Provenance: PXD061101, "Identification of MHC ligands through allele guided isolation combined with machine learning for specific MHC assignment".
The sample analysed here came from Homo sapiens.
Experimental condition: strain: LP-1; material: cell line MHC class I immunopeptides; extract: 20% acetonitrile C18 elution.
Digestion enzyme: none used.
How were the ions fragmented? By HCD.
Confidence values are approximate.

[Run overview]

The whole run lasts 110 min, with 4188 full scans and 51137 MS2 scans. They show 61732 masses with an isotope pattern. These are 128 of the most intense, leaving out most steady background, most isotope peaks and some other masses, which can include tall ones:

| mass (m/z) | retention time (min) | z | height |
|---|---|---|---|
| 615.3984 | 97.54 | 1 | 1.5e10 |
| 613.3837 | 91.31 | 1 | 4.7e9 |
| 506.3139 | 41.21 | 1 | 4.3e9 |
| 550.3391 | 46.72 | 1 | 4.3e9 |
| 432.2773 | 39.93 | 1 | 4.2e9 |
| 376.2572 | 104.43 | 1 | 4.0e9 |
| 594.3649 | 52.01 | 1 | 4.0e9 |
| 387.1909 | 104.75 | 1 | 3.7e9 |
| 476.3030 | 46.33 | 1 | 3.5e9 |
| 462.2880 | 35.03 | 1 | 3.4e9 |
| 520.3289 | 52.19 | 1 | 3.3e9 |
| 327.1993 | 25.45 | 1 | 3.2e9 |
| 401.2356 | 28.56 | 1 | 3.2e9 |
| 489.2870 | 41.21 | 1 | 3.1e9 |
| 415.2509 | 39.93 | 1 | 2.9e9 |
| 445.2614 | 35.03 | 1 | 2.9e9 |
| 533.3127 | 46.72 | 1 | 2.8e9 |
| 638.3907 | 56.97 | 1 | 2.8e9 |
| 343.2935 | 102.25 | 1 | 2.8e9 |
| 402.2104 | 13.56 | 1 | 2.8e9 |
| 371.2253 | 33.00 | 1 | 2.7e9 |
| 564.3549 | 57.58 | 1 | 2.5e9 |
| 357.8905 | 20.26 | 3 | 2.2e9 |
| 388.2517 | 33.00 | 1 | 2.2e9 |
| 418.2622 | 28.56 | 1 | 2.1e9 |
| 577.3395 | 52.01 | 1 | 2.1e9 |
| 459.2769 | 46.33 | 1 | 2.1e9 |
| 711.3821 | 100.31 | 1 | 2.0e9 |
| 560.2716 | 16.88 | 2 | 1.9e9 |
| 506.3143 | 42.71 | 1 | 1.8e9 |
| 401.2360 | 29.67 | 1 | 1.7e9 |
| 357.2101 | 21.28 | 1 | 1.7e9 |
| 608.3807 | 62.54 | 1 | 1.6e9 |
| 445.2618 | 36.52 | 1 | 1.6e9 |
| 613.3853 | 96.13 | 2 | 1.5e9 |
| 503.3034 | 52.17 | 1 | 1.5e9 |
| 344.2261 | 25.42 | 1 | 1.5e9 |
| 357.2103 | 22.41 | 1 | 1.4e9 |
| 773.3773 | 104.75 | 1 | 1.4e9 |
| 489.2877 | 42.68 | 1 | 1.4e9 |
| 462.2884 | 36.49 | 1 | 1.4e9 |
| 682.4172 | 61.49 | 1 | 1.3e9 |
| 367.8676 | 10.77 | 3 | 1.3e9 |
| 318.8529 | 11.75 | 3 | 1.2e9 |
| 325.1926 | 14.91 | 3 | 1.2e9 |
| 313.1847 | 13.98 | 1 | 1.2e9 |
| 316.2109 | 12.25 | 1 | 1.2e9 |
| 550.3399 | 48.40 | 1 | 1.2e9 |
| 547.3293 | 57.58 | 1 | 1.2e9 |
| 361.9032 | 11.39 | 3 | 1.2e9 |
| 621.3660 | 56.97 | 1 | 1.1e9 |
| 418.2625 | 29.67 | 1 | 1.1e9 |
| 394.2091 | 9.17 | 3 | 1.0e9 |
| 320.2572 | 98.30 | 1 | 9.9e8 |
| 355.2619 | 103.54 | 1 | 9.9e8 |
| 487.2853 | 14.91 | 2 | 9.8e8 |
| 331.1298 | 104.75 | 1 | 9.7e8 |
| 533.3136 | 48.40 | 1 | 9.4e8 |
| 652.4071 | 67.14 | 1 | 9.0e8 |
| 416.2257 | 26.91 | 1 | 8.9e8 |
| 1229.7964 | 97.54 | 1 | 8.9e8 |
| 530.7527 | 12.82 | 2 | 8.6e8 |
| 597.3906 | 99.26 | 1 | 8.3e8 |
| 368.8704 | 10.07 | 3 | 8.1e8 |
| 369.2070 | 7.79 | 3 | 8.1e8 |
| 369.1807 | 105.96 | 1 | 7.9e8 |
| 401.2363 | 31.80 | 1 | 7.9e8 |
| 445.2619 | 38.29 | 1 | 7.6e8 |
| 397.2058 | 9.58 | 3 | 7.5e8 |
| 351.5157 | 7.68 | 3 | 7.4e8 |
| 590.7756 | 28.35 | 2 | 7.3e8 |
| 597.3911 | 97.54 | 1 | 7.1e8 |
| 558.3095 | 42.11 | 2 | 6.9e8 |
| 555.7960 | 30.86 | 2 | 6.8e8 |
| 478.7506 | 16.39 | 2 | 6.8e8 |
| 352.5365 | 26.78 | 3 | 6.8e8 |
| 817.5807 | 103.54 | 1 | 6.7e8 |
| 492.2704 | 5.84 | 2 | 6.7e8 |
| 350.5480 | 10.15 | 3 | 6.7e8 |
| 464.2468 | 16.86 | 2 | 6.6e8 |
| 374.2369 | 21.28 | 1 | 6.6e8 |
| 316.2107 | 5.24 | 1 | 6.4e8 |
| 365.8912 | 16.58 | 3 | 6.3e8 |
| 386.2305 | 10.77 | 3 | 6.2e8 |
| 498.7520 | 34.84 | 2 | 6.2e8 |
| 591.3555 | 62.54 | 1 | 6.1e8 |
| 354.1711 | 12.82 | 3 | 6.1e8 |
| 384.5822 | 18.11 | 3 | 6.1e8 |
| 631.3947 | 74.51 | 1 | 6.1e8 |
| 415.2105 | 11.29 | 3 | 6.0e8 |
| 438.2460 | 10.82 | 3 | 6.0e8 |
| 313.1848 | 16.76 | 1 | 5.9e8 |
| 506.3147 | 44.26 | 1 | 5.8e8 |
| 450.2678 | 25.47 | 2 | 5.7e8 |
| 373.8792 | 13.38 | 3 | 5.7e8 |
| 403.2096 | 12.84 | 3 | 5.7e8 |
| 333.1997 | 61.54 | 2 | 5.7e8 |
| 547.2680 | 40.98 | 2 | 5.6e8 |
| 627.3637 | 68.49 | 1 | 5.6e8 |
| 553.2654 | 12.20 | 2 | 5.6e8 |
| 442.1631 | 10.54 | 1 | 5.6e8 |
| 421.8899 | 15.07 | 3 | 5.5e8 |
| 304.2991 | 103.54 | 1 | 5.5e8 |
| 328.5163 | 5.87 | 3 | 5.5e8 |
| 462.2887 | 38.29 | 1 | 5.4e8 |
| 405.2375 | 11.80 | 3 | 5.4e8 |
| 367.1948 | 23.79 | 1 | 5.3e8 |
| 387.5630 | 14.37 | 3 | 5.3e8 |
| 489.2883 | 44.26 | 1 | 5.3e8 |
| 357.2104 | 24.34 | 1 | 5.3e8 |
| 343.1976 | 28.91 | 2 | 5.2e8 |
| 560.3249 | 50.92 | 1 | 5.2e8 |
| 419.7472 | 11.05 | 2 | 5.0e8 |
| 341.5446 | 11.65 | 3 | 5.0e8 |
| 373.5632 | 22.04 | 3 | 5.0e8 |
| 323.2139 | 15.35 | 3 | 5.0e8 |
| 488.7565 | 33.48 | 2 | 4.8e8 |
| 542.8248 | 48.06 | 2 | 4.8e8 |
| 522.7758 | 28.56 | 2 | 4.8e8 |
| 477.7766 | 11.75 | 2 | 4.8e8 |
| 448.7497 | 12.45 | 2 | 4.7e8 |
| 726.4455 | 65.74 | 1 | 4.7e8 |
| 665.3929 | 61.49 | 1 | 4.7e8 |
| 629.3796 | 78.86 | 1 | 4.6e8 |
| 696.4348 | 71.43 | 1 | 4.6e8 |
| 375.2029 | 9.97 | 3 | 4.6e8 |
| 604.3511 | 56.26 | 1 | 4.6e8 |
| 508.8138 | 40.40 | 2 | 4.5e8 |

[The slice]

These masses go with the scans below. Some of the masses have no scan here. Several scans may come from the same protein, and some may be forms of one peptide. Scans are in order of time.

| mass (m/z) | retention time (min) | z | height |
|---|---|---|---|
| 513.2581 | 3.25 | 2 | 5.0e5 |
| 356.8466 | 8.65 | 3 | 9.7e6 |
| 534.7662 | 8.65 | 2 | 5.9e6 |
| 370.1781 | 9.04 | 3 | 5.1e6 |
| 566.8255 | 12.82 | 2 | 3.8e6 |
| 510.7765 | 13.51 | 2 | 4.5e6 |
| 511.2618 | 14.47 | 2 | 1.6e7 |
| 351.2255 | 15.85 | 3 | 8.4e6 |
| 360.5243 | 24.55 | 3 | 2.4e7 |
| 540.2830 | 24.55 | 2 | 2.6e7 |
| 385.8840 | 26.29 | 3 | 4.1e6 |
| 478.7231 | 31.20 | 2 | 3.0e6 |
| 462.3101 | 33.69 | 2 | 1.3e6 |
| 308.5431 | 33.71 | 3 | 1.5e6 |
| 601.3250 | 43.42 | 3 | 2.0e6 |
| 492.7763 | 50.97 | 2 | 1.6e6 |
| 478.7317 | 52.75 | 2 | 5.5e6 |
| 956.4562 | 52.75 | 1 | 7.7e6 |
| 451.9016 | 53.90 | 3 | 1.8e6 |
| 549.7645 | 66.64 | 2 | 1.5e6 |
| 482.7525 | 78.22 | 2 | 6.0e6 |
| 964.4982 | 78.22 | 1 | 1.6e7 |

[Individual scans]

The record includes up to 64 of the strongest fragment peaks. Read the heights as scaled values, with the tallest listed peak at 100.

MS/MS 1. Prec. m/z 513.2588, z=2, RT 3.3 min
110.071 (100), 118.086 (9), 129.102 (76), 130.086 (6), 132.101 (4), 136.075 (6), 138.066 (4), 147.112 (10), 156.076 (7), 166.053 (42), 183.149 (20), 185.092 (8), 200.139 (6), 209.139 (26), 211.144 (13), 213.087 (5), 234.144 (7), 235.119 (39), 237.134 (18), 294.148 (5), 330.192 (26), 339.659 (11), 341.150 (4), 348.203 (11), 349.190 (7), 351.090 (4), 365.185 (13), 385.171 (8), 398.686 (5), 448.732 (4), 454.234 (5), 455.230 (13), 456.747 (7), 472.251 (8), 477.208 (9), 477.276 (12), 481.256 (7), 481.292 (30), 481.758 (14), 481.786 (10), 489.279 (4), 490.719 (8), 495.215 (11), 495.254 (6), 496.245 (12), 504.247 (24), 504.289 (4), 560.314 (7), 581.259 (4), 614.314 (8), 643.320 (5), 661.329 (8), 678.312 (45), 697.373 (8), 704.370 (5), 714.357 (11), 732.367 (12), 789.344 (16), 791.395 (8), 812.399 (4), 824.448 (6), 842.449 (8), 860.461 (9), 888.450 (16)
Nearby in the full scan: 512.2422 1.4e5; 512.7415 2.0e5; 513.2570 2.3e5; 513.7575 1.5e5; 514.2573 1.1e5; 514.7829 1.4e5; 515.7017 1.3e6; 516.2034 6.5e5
Annotation:
  166.053 y1
  294.148 y2
  365.185 y3
  581.259 y5
  678.312 y6
  339.659 y6(2+)
  791.395 y7
  888.450 y8
  235.119 b2
  348.203 b3
  661.329 b6
  732.367 b7
  860.461 b8
  614.314 y6-CH4SO
  824.448 y8-CH4SO
  330.192 b3-H2O
  643.320 b6-H2O
  714.357 b7-H2O
  842.449 b8-H2O
  704.370 a7
  481.256 prec-CH4SO(2+)
  504.247 prec-H2O(2+)
  183.149 internal-PI-CO
  185.092 internal-PS
  200.139 internal-AK
  211.144 internal-PI
  385.171 internal-PSEA
  110.071 H immonium
Sequence: HPIPSEAKM(+15.99)
Posterior probability: 0.99

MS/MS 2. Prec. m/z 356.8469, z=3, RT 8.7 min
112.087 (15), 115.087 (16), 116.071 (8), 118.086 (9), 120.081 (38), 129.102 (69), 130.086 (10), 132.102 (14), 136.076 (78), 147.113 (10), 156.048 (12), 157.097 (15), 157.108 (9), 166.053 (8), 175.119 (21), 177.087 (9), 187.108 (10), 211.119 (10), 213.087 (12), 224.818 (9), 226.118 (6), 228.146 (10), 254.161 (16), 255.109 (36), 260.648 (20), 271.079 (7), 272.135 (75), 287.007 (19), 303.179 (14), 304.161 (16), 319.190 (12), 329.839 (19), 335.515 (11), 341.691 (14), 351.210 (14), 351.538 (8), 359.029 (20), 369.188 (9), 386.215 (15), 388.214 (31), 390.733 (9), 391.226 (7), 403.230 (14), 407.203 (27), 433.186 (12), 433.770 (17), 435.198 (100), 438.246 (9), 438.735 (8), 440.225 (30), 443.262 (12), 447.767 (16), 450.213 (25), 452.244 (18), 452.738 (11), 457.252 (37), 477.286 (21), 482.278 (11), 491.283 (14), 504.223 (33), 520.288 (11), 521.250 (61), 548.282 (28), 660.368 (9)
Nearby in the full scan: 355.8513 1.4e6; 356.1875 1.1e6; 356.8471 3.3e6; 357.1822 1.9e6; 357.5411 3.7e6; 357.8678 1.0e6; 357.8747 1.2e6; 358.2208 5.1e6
Annotation:
  166.053 y1
  450.213 y3
  521.250 y4
  272.135 b2
  435.198 b3
  548.282 b4
  388.214 b6(2+)
  452.244 b7(2+)
  386.215 y3-CH4SO
  433.186 y3-NH3
  457.252 y4-CH4SO
  504.223 y4-NH3
  255.109 b2-NH3
  407.203 a3
  520.288 a4
  335.515 prec-CH4SO(3+)
  228.146 internal-AR
  112.087 R-NH3 immonium
  136.076 Y immonium
Sequence: DRYLARQM(+15.99)
Posterior probability: 0.98

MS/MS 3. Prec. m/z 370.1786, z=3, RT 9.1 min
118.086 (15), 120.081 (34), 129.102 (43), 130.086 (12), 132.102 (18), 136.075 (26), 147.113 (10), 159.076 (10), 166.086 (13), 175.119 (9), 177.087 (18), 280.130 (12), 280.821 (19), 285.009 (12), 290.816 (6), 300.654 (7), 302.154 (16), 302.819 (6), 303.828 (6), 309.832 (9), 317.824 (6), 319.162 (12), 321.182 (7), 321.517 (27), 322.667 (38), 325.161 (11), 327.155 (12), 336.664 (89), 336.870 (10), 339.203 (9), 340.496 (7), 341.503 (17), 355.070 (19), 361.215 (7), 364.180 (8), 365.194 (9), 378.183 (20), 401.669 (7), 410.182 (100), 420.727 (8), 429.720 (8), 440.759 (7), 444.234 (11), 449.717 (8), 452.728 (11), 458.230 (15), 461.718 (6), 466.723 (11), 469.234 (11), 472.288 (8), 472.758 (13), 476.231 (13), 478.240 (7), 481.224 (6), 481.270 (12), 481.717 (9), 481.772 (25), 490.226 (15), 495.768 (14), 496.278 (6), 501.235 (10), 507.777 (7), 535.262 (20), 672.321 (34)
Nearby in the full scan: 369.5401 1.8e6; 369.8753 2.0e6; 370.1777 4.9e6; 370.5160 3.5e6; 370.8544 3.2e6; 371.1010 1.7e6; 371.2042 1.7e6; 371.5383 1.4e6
Annotation:
  177.087 y2
  535.262 b4
  672.321 b5
  336.664 b5(2+)
  410.182 b6(2+)
  466.723 b7(2+)
  159.076 y2-H2O
  401.669 b6-NH3(2+)
  501.235 b8-H2O(2+)
  136.075 Y immonium
Sequence: TRYNHM(+15.99)LSA
Posterior probability: 0.95

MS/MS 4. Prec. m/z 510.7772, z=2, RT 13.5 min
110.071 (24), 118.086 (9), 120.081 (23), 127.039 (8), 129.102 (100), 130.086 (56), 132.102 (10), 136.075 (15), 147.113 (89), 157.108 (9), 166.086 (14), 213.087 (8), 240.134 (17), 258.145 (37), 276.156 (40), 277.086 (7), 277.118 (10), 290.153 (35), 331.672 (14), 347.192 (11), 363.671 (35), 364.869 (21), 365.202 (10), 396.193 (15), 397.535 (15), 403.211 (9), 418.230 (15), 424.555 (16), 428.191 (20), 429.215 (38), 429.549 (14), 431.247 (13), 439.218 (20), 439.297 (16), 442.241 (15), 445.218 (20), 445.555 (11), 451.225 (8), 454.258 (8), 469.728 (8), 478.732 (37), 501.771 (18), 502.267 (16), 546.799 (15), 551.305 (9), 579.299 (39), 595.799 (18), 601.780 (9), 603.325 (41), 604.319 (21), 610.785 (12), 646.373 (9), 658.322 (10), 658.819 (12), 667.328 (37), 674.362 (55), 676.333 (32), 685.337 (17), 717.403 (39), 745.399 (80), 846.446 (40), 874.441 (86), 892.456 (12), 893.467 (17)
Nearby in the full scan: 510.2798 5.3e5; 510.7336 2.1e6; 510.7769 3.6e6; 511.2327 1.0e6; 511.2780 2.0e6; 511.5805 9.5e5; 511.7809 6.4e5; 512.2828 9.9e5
Annotation:
  147.113 y1
  276.156 y2
  347.192 y3
  418.230 y4
  603.325 b5
  674.362 b6
  745.399 b7
  874.441 b8
  129.102 y1-H2O
  130.086 y1-NH3
  258.145 y2-H2O
  429.215 b8-NH3(2+)
  717.403 a7
  846.446 a8
  501.771 prec-H2O(2+)
  502.267 prec-NH3(2+)
  120.081 F immonium
Sequence: RIFGEAAEK
Posterior probability: 0.99

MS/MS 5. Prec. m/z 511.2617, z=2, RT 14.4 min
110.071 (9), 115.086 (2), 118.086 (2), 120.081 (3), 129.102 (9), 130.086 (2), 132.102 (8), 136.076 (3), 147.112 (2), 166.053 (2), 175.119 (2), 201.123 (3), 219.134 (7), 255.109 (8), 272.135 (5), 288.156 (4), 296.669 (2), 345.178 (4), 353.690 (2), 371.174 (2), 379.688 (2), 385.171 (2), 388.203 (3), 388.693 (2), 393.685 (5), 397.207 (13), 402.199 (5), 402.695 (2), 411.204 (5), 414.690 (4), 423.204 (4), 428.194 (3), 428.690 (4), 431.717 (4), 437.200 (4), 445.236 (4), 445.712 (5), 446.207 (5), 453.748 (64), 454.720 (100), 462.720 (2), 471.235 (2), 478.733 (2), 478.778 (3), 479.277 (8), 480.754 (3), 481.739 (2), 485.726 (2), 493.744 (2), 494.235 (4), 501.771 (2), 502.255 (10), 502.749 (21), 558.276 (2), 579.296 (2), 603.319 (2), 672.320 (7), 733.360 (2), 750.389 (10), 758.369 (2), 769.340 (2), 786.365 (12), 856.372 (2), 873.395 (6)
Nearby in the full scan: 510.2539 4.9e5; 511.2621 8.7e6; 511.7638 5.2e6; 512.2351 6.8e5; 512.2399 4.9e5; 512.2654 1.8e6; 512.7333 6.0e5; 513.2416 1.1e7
Annotation:
  132.102 y1
  219.134 y2
  603.319 y5
  750.389 y6
  453.748 y7(2+)
  272.135 b2
  288.156 b4(2+)
  345.178 b5(2+)
  402.199 b6(2+)
  445.712 b7(2+)
  201.123 y2-H2O
  733.360 y6-NH3
  445.236 y7-NH3(2+)
  255.109 b2-NH3
  558.276 b4-NH3
  672.320 b5-NH3
  786.365 b6-NH3
  393.685 b6-NH3(2+)
  873.395 b7-NH3
  437.200 b7-NH3(2+)
  502.255 prec-H2O(2+)
  502.749 prec-NH3(2+)
  120.081 F immonium
Sequence: DRFRNNSL
Posterior probability: 0.99

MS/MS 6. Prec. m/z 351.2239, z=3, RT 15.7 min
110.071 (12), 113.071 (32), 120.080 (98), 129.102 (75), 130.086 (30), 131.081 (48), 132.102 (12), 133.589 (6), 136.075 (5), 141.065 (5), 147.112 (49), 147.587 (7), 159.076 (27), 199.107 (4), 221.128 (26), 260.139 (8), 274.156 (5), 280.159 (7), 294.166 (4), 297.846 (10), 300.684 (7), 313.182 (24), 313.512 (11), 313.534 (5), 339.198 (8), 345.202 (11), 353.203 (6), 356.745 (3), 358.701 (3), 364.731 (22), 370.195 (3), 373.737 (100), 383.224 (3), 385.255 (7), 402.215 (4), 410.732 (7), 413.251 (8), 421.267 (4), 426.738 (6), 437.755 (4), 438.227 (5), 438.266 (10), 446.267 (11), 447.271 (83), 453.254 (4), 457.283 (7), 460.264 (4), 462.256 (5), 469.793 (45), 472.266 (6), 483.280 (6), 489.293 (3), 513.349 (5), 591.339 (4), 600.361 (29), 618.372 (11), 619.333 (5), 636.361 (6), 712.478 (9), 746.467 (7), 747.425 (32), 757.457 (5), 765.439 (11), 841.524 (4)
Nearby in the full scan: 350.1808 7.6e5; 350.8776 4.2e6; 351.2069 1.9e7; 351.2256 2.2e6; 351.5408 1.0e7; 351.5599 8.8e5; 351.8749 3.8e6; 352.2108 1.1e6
Annotation:
  132.102 y1
  385.255 y3
  513.349 y4
  712.478 y6
  356.745 y6(2+)
  841.524 y7
  421.267 y7(2+)
  469.793 y8(2+)
Sequence: LPEAKKPRL
Posterior probability: 0.80

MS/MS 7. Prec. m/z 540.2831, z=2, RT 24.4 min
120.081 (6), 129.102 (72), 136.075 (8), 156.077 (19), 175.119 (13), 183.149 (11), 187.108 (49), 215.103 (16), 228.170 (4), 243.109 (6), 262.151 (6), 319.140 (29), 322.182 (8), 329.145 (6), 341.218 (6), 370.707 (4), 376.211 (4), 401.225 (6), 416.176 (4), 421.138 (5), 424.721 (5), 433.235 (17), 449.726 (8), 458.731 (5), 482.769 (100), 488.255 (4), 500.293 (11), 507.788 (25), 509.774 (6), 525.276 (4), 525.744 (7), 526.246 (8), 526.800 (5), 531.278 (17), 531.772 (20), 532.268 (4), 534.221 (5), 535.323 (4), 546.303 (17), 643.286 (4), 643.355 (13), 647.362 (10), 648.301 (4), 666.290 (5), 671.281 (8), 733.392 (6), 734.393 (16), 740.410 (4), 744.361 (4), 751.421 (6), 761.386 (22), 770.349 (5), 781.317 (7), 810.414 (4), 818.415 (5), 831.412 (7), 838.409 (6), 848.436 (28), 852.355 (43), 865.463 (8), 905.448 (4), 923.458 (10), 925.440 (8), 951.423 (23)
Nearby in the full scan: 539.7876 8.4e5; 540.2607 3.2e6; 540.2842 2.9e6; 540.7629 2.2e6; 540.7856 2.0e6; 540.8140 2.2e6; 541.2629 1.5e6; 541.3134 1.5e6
Annotation:
  175.119 y1
  262.151 y2
  751.421 y6
  376.211 y6(2+)
  865.463 y7
  433.235 y7(2+)
  482.769 y8(2+)
  215.103 b2
  329.145 b3
  416.176 b4
  818.415 b7
  905.448 b8
  401.225 y3-NH3
  500.293 y4-NH3
  647.362 y5-NH3
  734.393 y6-NH3
  848.436 y7-NH3
  424.721 y7-NH3(2+)
  187.108 a2
  531.278 prec-H2O(2+)
  531.772 prec-NH3(2+)
  120.081 F immonium
Sequence: DVNSFVRSR
Posterior probability: 0.99
Probably co-isolated: RIFEPPPPK (2+), giving y3 341.218, y5 535.323, b4 546.303, b5 643.355, b6 740.410

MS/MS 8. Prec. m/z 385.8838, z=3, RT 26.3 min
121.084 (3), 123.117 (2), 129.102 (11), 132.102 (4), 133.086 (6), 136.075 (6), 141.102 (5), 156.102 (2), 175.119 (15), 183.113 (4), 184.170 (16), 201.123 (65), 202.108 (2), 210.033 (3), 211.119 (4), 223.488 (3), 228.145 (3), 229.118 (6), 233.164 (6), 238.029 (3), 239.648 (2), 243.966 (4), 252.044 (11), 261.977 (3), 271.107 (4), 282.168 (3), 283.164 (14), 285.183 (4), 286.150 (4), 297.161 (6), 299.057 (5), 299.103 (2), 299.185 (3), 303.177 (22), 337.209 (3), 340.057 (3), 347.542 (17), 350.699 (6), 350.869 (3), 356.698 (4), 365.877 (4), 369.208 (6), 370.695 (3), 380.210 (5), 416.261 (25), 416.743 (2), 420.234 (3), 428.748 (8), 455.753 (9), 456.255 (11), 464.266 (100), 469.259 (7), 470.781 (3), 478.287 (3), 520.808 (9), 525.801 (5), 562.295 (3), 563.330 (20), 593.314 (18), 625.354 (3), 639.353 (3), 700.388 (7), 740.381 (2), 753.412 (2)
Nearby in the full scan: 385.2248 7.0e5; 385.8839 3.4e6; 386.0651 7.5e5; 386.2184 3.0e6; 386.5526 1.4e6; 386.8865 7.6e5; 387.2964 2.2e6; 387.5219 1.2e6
Annotation:
  175.119 y1
  303.177 y2
  416.261 y3
  563.330 y4
  282.168 y4(2+)
  700.388 y5
  350.699 y5(2+)
  428.748 y6(2+)
  464.266 y7(2+)
  520.808 y8(2+)
  347.542 y8(3+)
  229.118 b2
  456.255 b4
  593.314 b5
  297.161 b5(2+)
  740.381 b6
  370.695 b6(2+)
  286.150 y2-NH3
  420.234 y6-NH3(2+)
  455.753 y7-NH3(2+)
  201.123 a2
  380.210 prec-NH3(3+)
  228.145 internal-AR
  478.287 internal-LARH
Sequence: DLARHFIQR
Posterior probability: 0.99

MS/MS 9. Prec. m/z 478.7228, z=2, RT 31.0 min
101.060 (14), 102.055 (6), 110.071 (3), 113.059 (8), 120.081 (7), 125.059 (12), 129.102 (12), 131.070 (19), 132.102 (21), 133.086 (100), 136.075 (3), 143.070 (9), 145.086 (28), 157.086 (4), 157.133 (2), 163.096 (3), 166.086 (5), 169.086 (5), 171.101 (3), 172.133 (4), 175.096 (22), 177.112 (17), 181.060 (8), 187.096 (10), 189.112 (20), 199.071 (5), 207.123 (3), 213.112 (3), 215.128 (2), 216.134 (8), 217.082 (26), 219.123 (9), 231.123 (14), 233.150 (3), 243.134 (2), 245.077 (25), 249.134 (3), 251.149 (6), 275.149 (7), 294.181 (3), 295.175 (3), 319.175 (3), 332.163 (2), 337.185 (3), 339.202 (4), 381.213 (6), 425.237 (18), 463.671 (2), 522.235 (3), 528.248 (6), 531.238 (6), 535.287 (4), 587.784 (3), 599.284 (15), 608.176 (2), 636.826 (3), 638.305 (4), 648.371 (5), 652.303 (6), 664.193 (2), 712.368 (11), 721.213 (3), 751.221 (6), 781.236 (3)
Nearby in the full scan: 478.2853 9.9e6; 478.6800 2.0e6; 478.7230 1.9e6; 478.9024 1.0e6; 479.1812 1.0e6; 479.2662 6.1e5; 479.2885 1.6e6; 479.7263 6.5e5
Annotation:
  166.086 y1
  294.181 y2
  381.213 y3
  528.248 y4
  599.284 y5
  712.368 y6
  245.077 b2
  535.287 y5-CH4SO
  648.371 y6-CH4SO
  217.082 a2
  102.055 E immonium
  120.081 F immonium
Sequence: DELAM(+15.99)SKF
Posterior probability: 0.99

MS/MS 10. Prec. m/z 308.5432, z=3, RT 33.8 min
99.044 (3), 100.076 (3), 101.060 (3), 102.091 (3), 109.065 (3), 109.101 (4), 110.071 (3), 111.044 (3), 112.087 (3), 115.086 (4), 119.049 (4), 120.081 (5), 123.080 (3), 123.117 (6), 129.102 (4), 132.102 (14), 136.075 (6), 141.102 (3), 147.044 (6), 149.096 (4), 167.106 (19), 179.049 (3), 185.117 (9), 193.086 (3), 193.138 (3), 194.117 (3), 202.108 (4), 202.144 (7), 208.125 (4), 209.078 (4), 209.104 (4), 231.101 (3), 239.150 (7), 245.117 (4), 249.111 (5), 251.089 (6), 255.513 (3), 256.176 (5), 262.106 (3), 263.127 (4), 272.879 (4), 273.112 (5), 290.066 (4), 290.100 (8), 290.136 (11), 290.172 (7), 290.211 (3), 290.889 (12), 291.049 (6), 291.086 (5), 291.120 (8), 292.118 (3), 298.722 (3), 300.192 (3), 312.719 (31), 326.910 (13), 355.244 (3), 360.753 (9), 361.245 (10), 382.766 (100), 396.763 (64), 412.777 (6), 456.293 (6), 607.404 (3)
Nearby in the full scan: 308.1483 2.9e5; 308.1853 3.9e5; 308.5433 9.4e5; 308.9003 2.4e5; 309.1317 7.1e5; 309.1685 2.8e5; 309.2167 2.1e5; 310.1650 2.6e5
Annotation:
  132.102 y1
  300.192 y3
  456.293 y4
  412.777 y7(2+)
  256.176 b2
  355.244 b3
  312.719 b5(2+)
  361.245 b6(2+)
  396.763 b7(2+)
  239.150 b2-NH3
  120.081 b2-NH3(2+)
  607.404 b5-NH3
  112.087 R-NH3 immonium
Sequence: VRVLRPAL
Posterior probability: 0.99

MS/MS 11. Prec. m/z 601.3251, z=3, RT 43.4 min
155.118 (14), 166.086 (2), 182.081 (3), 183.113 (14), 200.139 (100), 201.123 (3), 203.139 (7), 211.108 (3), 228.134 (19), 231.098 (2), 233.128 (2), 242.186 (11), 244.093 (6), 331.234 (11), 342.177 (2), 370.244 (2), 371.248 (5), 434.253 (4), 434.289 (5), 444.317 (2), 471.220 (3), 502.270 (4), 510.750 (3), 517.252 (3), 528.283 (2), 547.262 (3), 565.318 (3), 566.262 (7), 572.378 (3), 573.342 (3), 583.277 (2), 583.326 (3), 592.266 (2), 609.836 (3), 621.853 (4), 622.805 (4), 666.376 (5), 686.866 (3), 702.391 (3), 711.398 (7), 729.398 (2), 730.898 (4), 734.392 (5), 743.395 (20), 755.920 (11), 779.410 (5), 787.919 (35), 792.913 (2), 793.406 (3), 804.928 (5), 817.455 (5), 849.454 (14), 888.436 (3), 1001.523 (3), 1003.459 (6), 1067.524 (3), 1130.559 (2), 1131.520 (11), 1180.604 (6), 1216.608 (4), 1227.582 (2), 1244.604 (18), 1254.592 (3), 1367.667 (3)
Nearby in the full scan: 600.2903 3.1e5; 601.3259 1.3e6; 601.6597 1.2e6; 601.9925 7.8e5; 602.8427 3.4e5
Annotation:
  203.139 y2
  331.234 y3
  444.317 y4
  572.378 y5
  609.836 y11(2+)
  666.376 y12(2+)
  730.898 y13(2+)
  787.919 y14(2+)
  228.134 b2
  342.177 b3
  471.220 b4
  755.920 y14-CH4SO(2+)
  779.410 y14-NH3(2+)
  211.108 b2-NH3
  200.139 a2
  242.186 internal-IK
  244.093 internal-NE
  370.244 internal-QIK
Sequence: NINEIRQM(+15.99)SGAQIKIA
Posterior probability: 0.99

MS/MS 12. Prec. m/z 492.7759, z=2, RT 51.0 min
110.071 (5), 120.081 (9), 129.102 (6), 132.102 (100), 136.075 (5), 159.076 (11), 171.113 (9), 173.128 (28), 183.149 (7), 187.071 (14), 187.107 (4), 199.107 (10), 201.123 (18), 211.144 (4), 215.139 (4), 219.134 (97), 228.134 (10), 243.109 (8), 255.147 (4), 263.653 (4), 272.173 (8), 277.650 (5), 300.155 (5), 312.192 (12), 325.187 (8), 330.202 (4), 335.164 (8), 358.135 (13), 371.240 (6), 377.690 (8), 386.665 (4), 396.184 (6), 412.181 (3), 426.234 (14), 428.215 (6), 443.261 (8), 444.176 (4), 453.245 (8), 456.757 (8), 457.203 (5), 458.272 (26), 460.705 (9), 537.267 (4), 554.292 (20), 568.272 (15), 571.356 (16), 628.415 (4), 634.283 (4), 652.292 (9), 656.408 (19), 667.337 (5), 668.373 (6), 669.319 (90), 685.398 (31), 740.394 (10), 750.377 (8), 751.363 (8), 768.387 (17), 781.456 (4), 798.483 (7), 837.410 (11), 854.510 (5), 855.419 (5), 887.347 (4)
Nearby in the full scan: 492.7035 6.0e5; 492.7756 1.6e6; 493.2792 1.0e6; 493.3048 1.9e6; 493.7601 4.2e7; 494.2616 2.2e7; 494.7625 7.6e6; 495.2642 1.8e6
Annotation:
  272.173 y2
  371.240 y3
  458.272 y4
  571.356 y5
  685.398 y6
  798.483 y7
  187.071 b2
  300.155 b3
  255.147 y2-NH3
  668.373 y6-NH3
  781.456 y7-NH3
  396.184 b4-H2O
  159.076 a2
Sequence: DALNLSVPR
Posterior probability: 0.99

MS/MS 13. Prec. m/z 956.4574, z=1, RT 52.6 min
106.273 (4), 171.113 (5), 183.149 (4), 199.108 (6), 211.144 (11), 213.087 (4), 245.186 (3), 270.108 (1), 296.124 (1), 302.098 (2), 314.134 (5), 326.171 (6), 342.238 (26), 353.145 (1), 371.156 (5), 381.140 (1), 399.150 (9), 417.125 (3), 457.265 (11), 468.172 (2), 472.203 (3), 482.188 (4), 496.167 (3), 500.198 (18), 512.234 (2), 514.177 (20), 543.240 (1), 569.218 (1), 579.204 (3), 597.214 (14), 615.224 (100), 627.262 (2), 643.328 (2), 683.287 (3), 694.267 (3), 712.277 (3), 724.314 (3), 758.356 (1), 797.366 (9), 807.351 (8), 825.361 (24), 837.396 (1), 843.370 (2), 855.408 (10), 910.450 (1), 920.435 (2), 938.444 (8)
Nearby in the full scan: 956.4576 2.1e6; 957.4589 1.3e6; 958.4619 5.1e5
Annotation:
  245.186 y2
  342.238 y3
  457.265 y4
  643.328 y6
  758.356 y7
  855.408 y8
  199.108 b2
  314.134 b3
  371.156 b4
  500.198 b5
  615.224 b6
  712.277 b7
  825.361 b8
  837.396 y8-H2O
  353.145 b4-H2O
  482.188 b5-H2O
  597.214 b6-H2O
  694.267 b7-H2O
  807.351 b8-H2O
  171.113 a2
  472.203 a5
  797.366 a8
  938.444 prec-H2O
  183.149 internal-PL-CO
  211.144 internal-PL
  213.087 internal-PD
  270.108 internal-PDG
  302.098 internal-DGE
  326.171 internal-DPL
  399.150 internal-PDGE
  417.125 internal-DGED
  514.177 internal-PDGED
Sequence: TPDGEDPLL
Posterior probability: 0.99

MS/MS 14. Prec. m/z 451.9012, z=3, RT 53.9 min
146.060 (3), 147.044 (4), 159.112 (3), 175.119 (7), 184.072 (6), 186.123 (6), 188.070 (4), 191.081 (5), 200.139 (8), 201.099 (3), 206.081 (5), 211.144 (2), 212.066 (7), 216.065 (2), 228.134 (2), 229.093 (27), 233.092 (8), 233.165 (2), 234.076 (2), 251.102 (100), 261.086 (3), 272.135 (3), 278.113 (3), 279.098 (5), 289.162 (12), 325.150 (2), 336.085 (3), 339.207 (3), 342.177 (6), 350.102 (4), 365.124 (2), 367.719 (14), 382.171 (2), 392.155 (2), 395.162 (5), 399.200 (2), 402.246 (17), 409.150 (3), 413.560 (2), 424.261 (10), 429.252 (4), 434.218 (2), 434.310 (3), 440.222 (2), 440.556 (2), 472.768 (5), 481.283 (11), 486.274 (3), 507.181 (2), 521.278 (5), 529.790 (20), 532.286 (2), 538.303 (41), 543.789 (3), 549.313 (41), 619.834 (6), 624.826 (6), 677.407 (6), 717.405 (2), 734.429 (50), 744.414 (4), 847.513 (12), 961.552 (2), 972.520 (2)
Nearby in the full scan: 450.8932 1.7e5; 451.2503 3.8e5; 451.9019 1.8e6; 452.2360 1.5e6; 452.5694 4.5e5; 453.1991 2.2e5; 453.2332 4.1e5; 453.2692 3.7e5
Annotation:
  175.119 y1
  289.162 y2
  402.246 y3
  549.313 y4
  677.407 y5
  339.207 y5(2+)
  734.429 y6
  367.719 y6(2+)
  847.513 y7
  424.261 y7(2+)
  961.552 y8
  481.283 y8(2+)
  538.303 y9(2+)
  619.834 y10(2+)
  413.560 y10(3+)
  279.098 b2
  507.181 b4
  272.135 y2-NH3
  532.286 y4-NH3
  717.405 y6-NH3
  472.768 y8-NH3(2+)
  529.790 y9-NH3(2+)
  261.086 b2-H2O
  251.102 a2
  186.123 internal-GK
  200.139 internal-NI-CO
  201.099 internal-NN-CO
  228.134 internal-NI
  229.093 internal-NN
  278.113 internal-YN
  342.177 internal-NNI
  392.155 internal-YNN
  399.200 internal-NNIG
Sequence: DYNNIGKFLNR
Posterior probability: 0.99

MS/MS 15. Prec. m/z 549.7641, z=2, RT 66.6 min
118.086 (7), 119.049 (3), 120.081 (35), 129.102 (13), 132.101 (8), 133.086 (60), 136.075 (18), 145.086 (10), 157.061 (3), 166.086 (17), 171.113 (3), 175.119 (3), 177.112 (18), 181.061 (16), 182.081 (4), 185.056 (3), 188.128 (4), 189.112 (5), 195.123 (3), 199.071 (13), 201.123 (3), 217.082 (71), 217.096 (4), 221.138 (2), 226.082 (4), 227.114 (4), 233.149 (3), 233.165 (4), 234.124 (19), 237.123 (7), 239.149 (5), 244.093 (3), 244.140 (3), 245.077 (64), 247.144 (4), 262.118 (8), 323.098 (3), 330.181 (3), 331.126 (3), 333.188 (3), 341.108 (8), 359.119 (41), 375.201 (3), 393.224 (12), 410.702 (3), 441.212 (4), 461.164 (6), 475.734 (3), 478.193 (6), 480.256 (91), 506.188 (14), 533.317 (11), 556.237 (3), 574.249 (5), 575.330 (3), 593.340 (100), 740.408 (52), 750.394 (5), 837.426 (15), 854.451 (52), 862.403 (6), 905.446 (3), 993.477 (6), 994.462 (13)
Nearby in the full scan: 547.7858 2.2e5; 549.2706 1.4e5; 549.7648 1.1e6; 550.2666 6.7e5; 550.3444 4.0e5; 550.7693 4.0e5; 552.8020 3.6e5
Annotation:
  166.086 y1
  237.123 y2
  393.224 y3
  480.256 y4
  593.340 y5
  740.408 y6
  854.451 y7
  245.077 b2
  359.119 b3
  506.188 b4
  862.403 b7
  575.330 y5-H2O
  837.426 y7-NH3
  341.108 b3-H2O
  217.082 a2
  331.126 a3
  478.193 a4
  201.123 internal-IS
  226.082 internal-EN-H2O
  234.124 internal-NF-CO
  244.093 internal-EN
  244.140 internal-SR
  262.118 internal-NF
  375.201 internal-NFI
  120.081 F immonium
Sequence: DENFISRAF
Posterior probability: 0.99

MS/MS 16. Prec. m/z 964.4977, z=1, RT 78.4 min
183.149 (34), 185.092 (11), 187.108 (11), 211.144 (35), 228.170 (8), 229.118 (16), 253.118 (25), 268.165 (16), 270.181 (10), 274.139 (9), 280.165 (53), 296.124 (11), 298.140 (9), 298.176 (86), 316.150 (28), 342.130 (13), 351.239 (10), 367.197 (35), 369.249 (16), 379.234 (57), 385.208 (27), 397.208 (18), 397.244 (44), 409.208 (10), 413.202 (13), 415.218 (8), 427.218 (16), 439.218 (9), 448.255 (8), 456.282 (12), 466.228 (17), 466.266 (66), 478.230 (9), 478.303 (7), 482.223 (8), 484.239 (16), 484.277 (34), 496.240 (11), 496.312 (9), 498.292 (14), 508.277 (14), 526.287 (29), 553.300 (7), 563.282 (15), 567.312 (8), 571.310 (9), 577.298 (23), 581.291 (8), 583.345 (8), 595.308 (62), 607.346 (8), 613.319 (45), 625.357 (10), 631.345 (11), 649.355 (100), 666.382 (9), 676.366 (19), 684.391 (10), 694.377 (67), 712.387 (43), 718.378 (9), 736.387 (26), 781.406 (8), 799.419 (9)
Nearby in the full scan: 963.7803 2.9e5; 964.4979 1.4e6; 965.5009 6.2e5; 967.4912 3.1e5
Annotation:
  253.118 y2
  439.218 y4
  649.355 y6
  736.387 y7
  229.118 b2
  316.150 b3
  413.202 b4
  526.287 b5
  613.319 b6
  712.387 b7
  799.419 b8
  631.345 y6-H2O
  718.378 y7-H2O
  508.277 b5-H2O
  595.308 b6-H2O
  694.377 b7-H2O
  781.406 b8-H2O
  385.208 a4
  498.292 a5
  684.391 a7
  274.139 internal-SVS
  280.165 internal-SPL-H2O
  298.176 internal-SPL
  397.244 internal-PLSV
  427.218 internal-ESPL
  484.277 internal-PLSVS
Sequence: VESPLSVSF
Posterior probability: 0.99

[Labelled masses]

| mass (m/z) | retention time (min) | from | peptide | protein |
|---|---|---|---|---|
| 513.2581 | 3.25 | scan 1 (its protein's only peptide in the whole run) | HPIPSEAKM(+15.99) | ATF7 (rests on one peptide) |
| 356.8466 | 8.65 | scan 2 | DRYLARQM(+15.99) | NSRP1 |
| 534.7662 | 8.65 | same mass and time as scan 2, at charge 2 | DRYLARQM(+15.99) | NSRP1 |
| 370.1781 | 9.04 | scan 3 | TRYNHM(+15.99)LSA | NCAPD2 |
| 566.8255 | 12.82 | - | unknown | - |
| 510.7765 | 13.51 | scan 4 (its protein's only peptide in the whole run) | RIFGEAAEK | NF1 (rests on one peptide) |
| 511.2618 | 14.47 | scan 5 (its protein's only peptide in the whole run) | DRFRNNSL | SAMSN1 (rests on one peptide) |
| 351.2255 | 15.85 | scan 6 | LPEAKKPRL (uncertain) | INTS11, if the peptide is right |
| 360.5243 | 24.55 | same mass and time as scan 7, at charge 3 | DVNSFVRSR | NCAPD2 |
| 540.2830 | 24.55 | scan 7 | DVNSFVRSR | NCAPD2 |
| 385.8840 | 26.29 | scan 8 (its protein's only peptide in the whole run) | DLARHFIQR | PLD2 (rests on one peptide) |
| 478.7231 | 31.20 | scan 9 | DELAM(+15.99)SKF | LRRC14B |
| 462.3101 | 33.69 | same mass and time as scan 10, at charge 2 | VRVLRPAL | RMND5A |
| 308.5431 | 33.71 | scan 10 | VRVLRPAL | RMND5A |
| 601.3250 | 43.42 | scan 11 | NINEIRQM(+15.99)SGAQIKIA | PCBP1 |
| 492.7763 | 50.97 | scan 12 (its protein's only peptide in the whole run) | DALNLSVPR | CHD7 (rests on one peptide) |
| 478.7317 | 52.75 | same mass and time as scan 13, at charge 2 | TPDGEDPLL | LRRC14B |
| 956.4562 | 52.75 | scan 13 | TPDGEDPLL | LRRC14B |
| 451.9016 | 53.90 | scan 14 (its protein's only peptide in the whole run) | DYNNIGKFLNR | SBNO1 (rests on one peptide) |
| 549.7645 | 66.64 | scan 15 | DENFISRAF | TRNAU1AP |
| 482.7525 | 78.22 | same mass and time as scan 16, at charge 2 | VESPLSVSF | RMND5A (or a close relative) |
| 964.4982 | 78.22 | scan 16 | VESPLSVSF | RMND5A (or a close relative) |

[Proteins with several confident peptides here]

- Scans 3 and 7: 2 peptides of Condensin complex subunit 1 (NCAPD2, Q15021). These scans cover residues 232-240 and 375-383 of its 1401 residues.
- Scans 9 and 13: 2 peptides of Leucine-rich repeat-containing protein 14B (LRRC14B, A6NHZ5). These scans cover residues 260-268 and 439-446 of its 514 residues.
- Scans 10 and 16: 2 peptides of E3 ubiquitin-protein transferase RMND5A (RMND5A, Q9H871). These scans cover residues 166-173 and 278-286 of its 391 residues. 1 of the peptides could also come from a close relative.